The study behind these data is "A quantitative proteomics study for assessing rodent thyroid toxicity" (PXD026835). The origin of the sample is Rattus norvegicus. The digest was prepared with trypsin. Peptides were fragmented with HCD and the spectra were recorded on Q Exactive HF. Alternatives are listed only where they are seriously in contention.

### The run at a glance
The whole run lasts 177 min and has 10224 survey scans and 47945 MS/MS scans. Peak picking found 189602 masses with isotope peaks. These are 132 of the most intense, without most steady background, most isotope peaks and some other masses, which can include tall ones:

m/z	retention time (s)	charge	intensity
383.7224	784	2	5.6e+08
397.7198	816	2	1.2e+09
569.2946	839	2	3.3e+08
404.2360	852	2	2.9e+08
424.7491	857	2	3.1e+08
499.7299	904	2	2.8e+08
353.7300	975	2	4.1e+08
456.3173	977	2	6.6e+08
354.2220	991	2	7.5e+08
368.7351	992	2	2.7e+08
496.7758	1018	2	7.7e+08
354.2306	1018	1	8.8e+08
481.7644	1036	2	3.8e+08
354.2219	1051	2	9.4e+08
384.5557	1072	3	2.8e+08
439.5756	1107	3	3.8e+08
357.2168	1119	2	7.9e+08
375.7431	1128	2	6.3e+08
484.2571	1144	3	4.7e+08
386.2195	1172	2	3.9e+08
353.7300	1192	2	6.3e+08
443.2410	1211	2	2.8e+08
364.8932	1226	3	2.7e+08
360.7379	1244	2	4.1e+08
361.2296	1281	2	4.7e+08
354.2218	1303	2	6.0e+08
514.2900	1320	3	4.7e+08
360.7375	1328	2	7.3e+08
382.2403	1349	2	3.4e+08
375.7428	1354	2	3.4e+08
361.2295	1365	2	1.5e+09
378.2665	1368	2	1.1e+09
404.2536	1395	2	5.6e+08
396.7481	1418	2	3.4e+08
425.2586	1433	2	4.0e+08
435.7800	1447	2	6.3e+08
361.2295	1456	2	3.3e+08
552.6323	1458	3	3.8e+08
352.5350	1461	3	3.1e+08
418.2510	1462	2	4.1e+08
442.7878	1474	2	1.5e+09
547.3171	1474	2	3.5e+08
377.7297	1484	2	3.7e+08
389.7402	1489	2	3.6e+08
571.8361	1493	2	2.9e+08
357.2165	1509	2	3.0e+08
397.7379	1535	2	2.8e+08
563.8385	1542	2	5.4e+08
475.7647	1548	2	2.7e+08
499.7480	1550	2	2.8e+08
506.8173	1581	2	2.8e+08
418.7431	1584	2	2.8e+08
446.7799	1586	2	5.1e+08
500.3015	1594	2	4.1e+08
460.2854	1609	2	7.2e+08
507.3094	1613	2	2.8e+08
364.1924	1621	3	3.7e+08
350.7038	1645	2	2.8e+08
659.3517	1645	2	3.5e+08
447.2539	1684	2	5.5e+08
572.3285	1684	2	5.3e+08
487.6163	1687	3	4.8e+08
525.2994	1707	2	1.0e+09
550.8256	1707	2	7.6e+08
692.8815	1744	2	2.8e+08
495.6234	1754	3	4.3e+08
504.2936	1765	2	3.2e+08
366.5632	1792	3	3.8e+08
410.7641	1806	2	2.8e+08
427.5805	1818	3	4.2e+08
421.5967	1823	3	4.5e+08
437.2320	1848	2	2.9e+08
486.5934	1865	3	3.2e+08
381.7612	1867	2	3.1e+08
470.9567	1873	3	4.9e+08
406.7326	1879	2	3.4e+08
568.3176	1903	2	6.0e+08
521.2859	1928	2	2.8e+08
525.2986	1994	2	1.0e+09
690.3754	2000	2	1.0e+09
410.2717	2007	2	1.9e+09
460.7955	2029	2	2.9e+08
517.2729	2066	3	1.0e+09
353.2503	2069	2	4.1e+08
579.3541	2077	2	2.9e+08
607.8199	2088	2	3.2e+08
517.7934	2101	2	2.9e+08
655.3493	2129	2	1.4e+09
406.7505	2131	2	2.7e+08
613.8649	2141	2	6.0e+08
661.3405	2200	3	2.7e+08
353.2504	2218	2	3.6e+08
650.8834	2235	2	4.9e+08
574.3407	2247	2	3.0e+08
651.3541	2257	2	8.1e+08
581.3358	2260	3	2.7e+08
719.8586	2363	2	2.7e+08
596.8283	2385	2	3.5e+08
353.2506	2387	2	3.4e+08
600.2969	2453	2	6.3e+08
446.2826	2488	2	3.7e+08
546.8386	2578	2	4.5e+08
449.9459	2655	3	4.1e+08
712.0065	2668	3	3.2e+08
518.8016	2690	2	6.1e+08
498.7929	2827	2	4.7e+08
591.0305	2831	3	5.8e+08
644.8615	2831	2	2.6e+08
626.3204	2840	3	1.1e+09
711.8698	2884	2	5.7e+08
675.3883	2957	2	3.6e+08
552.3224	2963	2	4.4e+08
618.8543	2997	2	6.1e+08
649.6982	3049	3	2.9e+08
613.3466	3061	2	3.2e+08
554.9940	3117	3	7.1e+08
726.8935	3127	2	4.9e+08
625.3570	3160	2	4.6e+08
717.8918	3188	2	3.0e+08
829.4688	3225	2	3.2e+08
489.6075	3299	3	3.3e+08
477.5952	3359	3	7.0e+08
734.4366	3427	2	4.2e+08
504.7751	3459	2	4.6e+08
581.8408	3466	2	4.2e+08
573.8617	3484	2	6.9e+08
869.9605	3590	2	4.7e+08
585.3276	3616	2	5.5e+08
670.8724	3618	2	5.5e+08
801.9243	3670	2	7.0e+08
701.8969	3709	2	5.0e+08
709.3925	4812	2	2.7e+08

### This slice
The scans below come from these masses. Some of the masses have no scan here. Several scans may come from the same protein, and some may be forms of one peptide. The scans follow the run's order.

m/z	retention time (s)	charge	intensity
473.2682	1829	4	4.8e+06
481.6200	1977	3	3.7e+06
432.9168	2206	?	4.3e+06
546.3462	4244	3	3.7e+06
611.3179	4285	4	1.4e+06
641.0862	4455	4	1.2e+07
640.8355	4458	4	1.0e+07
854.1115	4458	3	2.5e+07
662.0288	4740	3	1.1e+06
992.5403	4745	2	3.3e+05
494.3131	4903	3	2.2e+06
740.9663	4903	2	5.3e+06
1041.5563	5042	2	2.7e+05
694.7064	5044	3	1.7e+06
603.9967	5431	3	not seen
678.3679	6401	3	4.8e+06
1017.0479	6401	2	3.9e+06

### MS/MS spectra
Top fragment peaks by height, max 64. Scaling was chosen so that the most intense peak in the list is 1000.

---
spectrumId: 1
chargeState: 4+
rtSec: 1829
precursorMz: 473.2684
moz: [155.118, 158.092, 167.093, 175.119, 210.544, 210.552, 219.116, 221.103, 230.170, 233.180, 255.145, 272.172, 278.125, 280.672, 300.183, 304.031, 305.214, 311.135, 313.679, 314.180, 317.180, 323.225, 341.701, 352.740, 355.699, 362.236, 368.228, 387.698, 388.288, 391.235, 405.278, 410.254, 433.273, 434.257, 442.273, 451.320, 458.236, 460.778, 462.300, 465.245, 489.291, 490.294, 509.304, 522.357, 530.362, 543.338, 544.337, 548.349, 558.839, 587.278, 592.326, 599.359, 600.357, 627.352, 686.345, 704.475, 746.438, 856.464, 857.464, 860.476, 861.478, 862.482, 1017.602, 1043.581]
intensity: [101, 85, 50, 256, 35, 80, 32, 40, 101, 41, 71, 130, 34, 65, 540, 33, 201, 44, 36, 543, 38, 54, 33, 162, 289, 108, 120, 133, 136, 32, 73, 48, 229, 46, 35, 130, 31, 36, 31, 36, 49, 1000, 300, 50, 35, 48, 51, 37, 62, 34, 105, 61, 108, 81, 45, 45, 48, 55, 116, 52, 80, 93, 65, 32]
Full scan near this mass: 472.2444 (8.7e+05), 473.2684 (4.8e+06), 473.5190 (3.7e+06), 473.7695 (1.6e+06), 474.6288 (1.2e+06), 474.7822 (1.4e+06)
Fragment matches:
y1	175.119
y2	272.172
y3	704.475
y3²⁺	352.740
y4²⁺	410.254
y5²⁺	460.778
y6	1017.602
y6²⁺	509.304
y7²⁺	558.839
b1	362.236
b2	433.273
b3	490.294
b4	627.352
b4²⁺	314.180
b5²⁺	387.698
y1-NH3	158.092
y2-NH3	255.145
a2	405.278
a3	462.300
a4	599.359
int(K[TMTpro]P)	530.362
int(PTDK[TMTpro])	746.438
tag ion	305.214
Candidate: [TMTpro]-GAGHM[Oxidation]VPTDK[TMTpro]PR (confidence 99%)
From: Carboxypeptidase (Ctsa, A6JXC2)

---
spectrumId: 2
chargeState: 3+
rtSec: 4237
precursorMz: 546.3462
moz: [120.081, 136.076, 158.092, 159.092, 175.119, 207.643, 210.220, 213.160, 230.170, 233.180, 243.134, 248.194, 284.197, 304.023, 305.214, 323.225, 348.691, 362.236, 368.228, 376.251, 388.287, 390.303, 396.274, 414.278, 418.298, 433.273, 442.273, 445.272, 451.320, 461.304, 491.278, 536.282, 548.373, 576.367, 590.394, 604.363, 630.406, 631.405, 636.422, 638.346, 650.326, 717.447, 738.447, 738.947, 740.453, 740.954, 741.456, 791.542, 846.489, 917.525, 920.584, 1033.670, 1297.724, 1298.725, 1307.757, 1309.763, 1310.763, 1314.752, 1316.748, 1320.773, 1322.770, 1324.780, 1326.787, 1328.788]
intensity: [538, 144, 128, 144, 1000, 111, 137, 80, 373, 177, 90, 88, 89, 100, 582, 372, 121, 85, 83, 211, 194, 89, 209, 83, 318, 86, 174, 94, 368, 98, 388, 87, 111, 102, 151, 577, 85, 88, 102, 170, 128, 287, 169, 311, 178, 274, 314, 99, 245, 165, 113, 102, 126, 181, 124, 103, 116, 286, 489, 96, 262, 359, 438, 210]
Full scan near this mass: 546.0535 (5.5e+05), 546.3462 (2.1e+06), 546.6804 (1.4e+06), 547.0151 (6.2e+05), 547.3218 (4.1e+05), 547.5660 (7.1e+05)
Fragment matches:
y1	175.119
y4	791.542
y4²⁺	396.274
y5	920.584
y6	1033.670
b1	362.236
b2	491.278
b3	604.363
b4	717.447
b5	846.489
b6	917.525
y1-NH3	158.092
y2-NH3	590.394
a3	576.367
tag ion	305.214
Candidate: [TMTpro]-GELLEAIK[TMTpro]R (confidence 99%)
From: Superoxide dismutase [Mn], mitochondrial (Sod2, P07895)

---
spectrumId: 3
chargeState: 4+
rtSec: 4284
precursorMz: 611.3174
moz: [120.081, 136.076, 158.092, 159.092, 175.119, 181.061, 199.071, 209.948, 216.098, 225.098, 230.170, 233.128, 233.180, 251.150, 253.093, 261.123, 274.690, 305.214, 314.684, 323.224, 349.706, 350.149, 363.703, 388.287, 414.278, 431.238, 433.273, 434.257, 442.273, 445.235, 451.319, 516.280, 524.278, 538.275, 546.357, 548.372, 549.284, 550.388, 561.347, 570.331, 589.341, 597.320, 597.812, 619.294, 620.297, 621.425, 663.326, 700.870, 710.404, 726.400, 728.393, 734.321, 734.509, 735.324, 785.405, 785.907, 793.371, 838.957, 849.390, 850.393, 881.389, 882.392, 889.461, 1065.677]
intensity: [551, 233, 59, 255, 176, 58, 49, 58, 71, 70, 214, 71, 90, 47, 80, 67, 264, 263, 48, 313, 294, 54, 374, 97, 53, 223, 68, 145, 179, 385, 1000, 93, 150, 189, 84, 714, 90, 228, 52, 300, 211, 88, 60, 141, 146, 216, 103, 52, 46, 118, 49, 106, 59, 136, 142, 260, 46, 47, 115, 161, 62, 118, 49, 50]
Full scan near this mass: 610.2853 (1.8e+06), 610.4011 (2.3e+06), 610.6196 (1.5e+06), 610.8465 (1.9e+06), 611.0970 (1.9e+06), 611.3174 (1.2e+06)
Fragment matches:
y1	451.319
y2	548.372
y2²⁺	274.690
b1	442.273
b2	589.341
b3	726.400
b3²⁺	363.703
b4	889.461
b4²⁺	445.235
b5²⁺	538.275
a1	414.278
a2	561.347
int(SQ)	216.098
int(YW)	350.149
immonium F	120.081
immonium Y	136.076
immonium W	159.092
tag ion	305.214
Candidate: [TMTpro]-HFHYWFVESQNDPK[TMTpro] (confidence 99%)
From: Carboxypeptidase (Ctsa, A6JXC2)

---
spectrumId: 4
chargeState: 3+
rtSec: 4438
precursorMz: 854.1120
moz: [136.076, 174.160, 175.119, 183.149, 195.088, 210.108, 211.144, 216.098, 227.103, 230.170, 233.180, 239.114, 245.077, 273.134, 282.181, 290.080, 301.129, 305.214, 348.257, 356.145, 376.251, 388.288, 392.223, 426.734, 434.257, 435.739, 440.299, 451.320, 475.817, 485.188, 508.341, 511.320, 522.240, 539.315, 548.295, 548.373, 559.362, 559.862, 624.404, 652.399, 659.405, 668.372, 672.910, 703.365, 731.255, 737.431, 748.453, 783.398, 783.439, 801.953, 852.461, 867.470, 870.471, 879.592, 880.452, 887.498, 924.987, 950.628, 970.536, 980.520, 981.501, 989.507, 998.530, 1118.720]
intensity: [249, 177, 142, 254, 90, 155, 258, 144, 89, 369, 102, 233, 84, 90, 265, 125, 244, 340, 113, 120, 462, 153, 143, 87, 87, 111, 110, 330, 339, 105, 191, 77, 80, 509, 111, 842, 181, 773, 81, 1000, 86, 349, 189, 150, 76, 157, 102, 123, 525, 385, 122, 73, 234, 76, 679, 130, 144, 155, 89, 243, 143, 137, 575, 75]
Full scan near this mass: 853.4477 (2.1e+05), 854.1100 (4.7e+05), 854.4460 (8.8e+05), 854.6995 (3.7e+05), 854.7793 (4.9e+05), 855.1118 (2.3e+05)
Fragment matches:
y1	451.320
y2	508.341
y3	668.372
y4	783.398
y5	880.452
y6	981.501
b1	376.251
b2	539.315
b3	652.399
b4	783.439
b5	870.471
b6	998.530
b5-H2O	852.461
b6-H2O	980.520
a1	348.257
a2	511.320
a3	624.404
a6	970.536
int(PL-CO)	183.149
int(PL)	211.144
int(SQ)	216.098
int(HT)	239.114
int(YH-CO)	273.134
int(PLA)	282.181
int(YH)	301.129
immonium Y	136.076
tag ion	305.214
Candidate: [TMTpro]-AYLMSQPLAYHTPDC[Carbamidomethyl]GK[TMTpro] (confidence 99%)
From: a variant or close relative of Betaine--homocysteine S-methyltransferase 1 (Bhmt, O09171)

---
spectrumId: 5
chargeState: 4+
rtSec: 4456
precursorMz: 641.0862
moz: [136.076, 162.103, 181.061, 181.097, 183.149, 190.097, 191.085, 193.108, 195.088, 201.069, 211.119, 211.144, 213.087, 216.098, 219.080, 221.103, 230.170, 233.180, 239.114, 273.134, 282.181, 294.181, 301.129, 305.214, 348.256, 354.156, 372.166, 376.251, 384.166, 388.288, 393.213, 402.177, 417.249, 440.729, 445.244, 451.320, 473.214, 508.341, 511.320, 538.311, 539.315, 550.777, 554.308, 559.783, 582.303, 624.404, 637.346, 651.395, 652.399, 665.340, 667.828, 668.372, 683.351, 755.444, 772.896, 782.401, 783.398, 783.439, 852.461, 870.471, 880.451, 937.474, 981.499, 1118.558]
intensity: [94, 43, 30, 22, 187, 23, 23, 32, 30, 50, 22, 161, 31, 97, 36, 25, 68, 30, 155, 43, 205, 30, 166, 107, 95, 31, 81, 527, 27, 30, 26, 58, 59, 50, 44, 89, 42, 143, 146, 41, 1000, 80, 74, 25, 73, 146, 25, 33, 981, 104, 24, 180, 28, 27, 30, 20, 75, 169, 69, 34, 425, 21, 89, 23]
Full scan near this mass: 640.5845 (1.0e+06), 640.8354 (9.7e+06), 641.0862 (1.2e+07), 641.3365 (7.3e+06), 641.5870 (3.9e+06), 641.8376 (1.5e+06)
Fragment matches:
y1	451.320
y2	508.341
y3	668.372
y4	783.398
y5	880.451
y5²⁺	440.729
y6	981.499
y7	1118.558
y7²⁺	559.783
b1	376.251
b2	539.315
b3	652.399
b4	783.439
b5	870.471
y7-H2O²⁺	550.777
y9-H2O²⁺	667.828
y11-H2O²⁺	772.896
b5-H2O	852.461
a1	348.256
a2	511.320
a3	624.404
a4	755.444
int(PL-CO)	183.149
int(MS-CO)	191.085
int(MS-H2O)	201.069
int(HT-CO)	211.119
int(PL)	211.144
int(PD)	213.087
int(SQ)	216.098
int(MS)	219.080
int(HT-H2O)	221.103
int(HT)	239.114
int(YH-CO)	273.134
int(PLA)	282.181
int(YH)	301.129
int(AYH)	372.166
int(YHT-H2O)	384.166
int(YHT)	402.177
int(PLAY)	445.244
int(AYHT)	473.214
int(PLAYH)	582.303
int(PLAYHT)	683.351
immonium Y	136.076
tag ion	305.214
Candidate: [TMTpro]-AYLMSQPLAYHTPDC[Carbamidomethyl]GK[TMTpro] isolated at M+1 (confidence 99%)
From: a variant or close relative of Betaine--homocysteine S-methyltransferase 1 (Bhmt, O09171)

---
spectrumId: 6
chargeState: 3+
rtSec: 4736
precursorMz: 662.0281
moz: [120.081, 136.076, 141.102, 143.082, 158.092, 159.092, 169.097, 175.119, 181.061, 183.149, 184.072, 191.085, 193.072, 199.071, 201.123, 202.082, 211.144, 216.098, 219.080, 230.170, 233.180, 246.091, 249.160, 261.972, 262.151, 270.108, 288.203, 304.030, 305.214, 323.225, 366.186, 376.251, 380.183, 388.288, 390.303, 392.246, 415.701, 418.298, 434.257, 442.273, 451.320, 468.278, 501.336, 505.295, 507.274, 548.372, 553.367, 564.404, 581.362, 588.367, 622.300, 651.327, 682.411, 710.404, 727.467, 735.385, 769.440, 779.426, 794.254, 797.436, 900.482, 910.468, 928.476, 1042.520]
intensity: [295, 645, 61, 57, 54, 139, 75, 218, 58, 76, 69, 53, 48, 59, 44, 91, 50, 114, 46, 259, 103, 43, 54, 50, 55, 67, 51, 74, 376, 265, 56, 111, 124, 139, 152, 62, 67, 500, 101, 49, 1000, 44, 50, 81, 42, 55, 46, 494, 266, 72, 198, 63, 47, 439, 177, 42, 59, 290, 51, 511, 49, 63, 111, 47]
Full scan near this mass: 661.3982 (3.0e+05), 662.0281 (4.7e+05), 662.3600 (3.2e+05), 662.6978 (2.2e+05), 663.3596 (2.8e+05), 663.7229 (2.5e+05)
Fragment matches:
y1	451.320
y2	564.404
y3	727.467
b1	418.298
b2	581.362
b3	710.404
b4	797.436
b5	928.476
b6	1042.520
b4-H2O	779.426
b5-H2O	910.468
a1	390.303
a2	553.367
a3	682.411
a4	769.440
a5	900.482
int(NS-H2O)	184.072
int(SM-CO)	191.085
int(NS)	202.082
int(SQ)	216.098
int(SM)	219.080
int(MN)	246.091
immonium Y	136.076
tag ion	305.214
Candidate: [TMTpro]-LYESMNSQYLK[TMTpro] (confidence 99%)
From: Carboxypeptidase (Ctsa, A6JXC2)

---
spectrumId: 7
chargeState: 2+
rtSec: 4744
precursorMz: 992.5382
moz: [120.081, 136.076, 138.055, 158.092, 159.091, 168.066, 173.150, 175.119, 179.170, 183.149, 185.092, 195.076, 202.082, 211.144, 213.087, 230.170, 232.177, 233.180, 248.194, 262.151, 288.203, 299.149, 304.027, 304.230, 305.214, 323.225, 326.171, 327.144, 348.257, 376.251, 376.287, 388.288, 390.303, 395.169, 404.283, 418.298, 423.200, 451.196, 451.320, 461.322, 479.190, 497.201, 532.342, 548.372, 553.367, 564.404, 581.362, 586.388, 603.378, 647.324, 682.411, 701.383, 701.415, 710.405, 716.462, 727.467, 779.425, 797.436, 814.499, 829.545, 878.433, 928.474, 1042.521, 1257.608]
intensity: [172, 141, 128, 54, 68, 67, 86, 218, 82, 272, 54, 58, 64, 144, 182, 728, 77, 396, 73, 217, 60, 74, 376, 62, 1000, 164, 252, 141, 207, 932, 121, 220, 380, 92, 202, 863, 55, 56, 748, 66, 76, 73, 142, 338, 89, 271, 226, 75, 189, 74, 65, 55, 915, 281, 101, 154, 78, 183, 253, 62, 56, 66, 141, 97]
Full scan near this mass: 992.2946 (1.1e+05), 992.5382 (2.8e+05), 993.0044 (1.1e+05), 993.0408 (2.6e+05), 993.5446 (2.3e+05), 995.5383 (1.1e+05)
The same neutral mass as scan 6, at another charge and at about the same time. Shared peaks include that scan's b2, b3, b4, b5, b6, y1, y2 and y3.
Fragment matches:
y1	451.320
y2	564.404
y3	727.467
b1	418.298
b2	581.362
b3	710.405
b4	797.436
b5	928.474
b6	1042.521
b8	1257.608
b4-H2O	779.425
a1	390.303
a2	553.367
a3	682.411
immonium Y	136.076
tag ion	305.214
Candidate: [TMTpro]-LYESMNSQYLK[TMTpro] (confidence 98%)
From: Carboxypeptidase (Ctsa, A6JXC2)

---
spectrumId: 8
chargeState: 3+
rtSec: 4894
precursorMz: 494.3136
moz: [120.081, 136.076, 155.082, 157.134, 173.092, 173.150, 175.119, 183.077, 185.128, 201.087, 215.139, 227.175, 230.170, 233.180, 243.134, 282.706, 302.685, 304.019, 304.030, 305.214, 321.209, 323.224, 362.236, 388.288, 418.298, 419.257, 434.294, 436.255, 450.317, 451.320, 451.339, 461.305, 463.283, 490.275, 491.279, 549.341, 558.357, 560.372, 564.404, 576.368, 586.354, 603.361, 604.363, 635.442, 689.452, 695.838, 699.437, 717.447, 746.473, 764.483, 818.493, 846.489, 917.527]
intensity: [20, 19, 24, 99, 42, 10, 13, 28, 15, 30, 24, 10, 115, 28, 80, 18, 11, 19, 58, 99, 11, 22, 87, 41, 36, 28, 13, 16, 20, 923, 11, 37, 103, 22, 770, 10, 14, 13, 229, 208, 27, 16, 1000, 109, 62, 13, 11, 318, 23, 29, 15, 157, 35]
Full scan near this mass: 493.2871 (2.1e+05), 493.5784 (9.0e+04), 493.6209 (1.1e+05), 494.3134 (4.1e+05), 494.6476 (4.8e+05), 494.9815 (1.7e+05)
Relative to scan 2, this peptide measures about 156.10 Da lighter. The peaks in common include that scan's b1, b2, b3, b4, b5 and b6. Shifted by that mass: that scan's y4 to 635.442 (y3 here), y5 to 764.483 (y4 here).
Fragment matches:
y1	451.320
y2	564.404
y2²⁺	282.706
y3	635.442
y4	764.483
b1	362.236
b2	491.279
b3	604.363
b4	717.447
b5	846.489
b6	917.527
y1-NH3	434.294
y4-H2O	746.473
b3-H2O	586.354
b4-H2O	699.437
a2	463.283
a3	576.368
a4	689.452
a5	818.493
int(AI-CO)	157.134
int(EA-CO)	173.092
int(EA-H2O)	183.077
int(AI)	185.128
int(EA)	201.087
int(EL-CO)	215.139
int(LL)	227.175
int(EL)	243.134
tag ion	305.214
Candidate: [TMTpro]-GELLEAIK[TMTpro] (confidence 99%)
From: Superoxide dismutase [Mn], mitochondrial (Sod2, P07895)

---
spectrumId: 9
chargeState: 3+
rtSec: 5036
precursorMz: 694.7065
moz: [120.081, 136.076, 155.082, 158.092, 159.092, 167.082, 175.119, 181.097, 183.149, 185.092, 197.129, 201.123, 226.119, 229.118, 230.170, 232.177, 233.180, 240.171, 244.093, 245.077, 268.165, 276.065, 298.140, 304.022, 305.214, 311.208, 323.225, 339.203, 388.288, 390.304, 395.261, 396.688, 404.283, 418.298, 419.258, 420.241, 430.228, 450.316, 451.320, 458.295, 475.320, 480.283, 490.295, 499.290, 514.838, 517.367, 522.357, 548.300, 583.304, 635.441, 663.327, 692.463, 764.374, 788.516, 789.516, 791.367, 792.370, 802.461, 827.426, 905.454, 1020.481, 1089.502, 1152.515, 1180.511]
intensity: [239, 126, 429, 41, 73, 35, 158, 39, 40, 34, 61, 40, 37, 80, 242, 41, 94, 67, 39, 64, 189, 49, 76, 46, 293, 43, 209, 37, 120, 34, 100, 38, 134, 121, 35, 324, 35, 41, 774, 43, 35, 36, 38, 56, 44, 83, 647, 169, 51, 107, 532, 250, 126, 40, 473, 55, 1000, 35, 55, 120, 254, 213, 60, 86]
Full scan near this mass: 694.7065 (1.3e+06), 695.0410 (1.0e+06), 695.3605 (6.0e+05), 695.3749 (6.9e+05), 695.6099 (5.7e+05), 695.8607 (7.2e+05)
Fragment matches:
y1	451.320
y2	522.357
y3	635.441
y4	692.463
y5	789.516
y5²⁺	395.261
b1	420.241
b2	548.300
b3	663.327
b4	792.370
b5	905.454
b6	1020.481
b7	1180.511
a4	764.374
a7	1152.515
int(PG)	155.082
int(ID-CO)	201.123
int(ID)	229.118
int(QD)	244.093
int(DE)	245.077
int(LPG)	268.165
int(DC[Carbamidomethyl])	276.065
int(PGLA)	339.203
tag ion	305.214
Candidate: [TMTpro]-DQDEIDC[Carbamidomethyl]LPGLAK[TMTpro] (confidence 99%)
From: Carboxypeptidase (Ctsa, A6JXC2)

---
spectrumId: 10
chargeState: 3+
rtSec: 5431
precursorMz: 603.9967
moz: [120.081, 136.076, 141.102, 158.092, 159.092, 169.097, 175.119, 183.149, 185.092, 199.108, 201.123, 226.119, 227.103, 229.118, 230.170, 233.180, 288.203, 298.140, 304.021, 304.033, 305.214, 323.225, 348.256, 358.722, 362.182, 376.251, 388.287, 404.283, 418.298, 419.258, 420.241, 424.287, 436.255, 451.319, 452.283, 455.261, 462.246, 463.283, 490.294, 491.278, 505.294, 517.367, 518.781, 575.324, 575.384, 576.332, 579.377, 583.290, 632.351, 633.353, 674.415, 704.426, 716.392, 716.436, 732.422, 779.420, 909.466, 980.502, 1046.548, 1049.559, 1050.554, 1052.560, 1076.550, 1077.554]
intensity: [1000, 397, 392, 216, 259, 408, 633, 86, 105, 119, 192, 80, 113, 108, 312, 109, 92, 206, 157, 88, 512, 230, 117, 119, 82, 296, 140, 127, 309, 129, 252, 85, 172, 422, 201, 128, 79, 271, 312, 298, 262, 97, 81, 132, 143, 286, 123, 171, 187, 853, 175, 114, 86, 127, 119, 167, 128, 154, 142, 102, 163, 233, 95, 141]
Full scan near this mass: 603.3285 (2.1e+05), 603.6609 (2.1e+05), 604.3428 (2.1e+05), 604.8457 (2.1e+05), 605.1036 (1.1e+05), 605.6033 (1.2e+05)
Fragment matches:
y1	175.119
y3	462.246
y5	632.351
y6	779.420
y9	1076.550
b1	376.251
b2	505.294
b3	576.332
b4	633.353
b5	732.422
y1-NH3	158.092
a1	348.256
a5	704.426
int(PAE)	298.140
immonium F	120.081
immonium W	159.092
tag ion	305.214
y9 M+1	1077.554
Candidate: [TMTpro]-AEAGVPAEFGIWTR isolated at M+2 (confidence 99%)
From: Filamin A (Flna, A0A8I5ZV49)

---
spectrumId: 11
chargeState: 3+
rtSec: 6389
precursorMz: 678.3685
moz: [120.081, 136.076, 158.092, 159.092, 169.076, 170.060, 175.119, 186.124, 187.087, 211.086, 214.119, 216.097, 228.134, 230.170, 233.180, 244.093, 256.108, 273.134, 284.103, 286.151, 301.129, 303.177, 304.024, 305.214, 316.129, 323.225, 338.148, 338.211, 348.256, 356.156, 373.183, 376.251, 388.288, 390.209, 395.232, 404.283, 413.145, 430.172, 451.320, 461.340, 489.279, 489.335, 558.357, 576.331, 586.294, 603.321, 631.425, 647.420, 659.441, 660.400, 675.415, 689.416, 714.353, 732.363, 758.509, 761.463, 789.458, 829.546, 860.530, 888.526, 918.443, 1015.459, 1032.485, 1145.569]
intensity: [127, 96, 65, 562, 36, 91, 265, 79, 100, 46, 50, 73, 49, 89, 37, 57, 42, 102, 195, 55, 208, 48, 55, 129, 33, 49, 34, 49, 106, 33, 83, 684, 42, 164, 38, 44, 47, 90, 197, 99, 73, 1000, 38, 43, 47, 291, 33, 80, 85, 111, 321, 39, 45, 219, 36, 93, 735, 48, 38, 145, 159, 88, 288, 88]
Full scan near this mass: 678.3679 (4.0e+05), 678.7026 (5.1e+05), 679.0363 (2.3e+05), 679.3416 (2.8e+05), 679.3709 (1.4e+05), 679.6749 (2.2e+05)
Fragment matches:
y1	175.119
y2	303.177
y3	390.209
y4	489.279
y5	603.321
y6	732.363
y7	918.443
y8	1032.485
y9	1145.569
b1	376.251
b2	489.335
b3	675.415
b4	789.458
b5	888.526
y1-NH3	158.092
y2-NH3	286.151
y3-NH3	373.183
y5-NH3	586.294
y6-H2O	714.353
y8-NH3	1015.459
a1	348.256
a2	461.340
a3	647.420
a4	761.463
a5	860.530
int(NV-CO)	186.124
int(NV)	214.119
int(SQ)	216.097
int(IN)	228.134
int(EN)	244.093
int(WN-CO)	273.134
int(WN)	301.129
int(WE)	316.129
int(NWE)	430.172
immonium W	159.092
tag ion	305.214
Candidate: [TMTpro]-AIWNVINWENVSQR (confidence 99%)
From: Superoxide dismutase [Mn], mitochondrial (Sod2, P07895)

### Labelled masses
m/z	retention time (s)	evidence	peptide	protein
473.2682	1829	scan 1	[TMTpro]-GAGHM[Oxidation]VPTDK[TMTpro]PR	Ctsa
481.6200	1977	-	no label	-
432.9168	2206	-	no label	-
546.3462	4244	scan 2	[TMTpro]-GELLEAIK[TMTpro]R	Sod2
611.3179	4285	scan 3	[TMTpro]-HFHYWFVESQNDPK[TMTpro]	Ctsa
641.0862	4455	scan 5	[TMTpro]-AYLMSQPLAYHTPDC[Carbamidomethyl]GK[TMTpro] isolated at M+1	a variant or close relative of Bhmt
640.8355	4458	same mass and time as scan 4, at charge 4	[TMTpro]-AYLMSQPLAYHTPDC[Carbamidomethyl]GK[TMTpro]	a variant or close relative of Bhmt
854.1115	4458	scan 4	[TMTpro]-AYLMSQPLAYHTPDC[Carbamidomethyl]GK[TMTpro]	a variant or close relative of Bhmt
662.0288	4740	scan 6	[TMTpro]-LYESMNSQYLK[TMTpro]	Ctsa
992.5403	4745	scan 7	[TMTpro]-LYESMNSQYLK[TMTpro]	Ctsa
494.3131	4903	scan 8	[TMTpro]-GELLEAIK[TMTpro]	Sod2
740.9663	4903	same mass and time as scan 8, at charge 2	[TMTpro]-GELLEAIK[TMTpro]	Sod2
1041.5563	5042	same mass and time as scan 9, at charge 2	[TMTpro]-DQDEIDC[Carbamidomethyl]LPGLAK[TMTpro]	Ctsa
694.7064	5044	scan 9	[TMTpro]-DQDEIDC[Carbamidomethyl]LPGLAK[TMTpro]	Ctsa
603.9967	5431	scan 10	[TMTpro]-AEAGVPAEFGIWTR isolated at M+2	Flna
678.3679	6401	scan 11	[TMTpro]-AIWNVINWENVSQR	Sod2
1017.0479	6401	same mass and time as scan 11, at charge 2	[TMTpro]-AIWNVINWENVSQR	Sod2

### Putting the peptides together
- Scans 1, 3, 6, 7 and 9: 4 peptides of Carboxypeptidase (Ctsa, A6JXC2). These scans cover residues 44-56, 74-87, 386-396 and 467-478 of its 493 residues.
- Scans 2, 8 and 11: 3 peptides of Superoxide dismutase [Mn], mitochondrial (Sod2, P07895). These scans cover residues 115-123 and 203-216 of its 222 residues.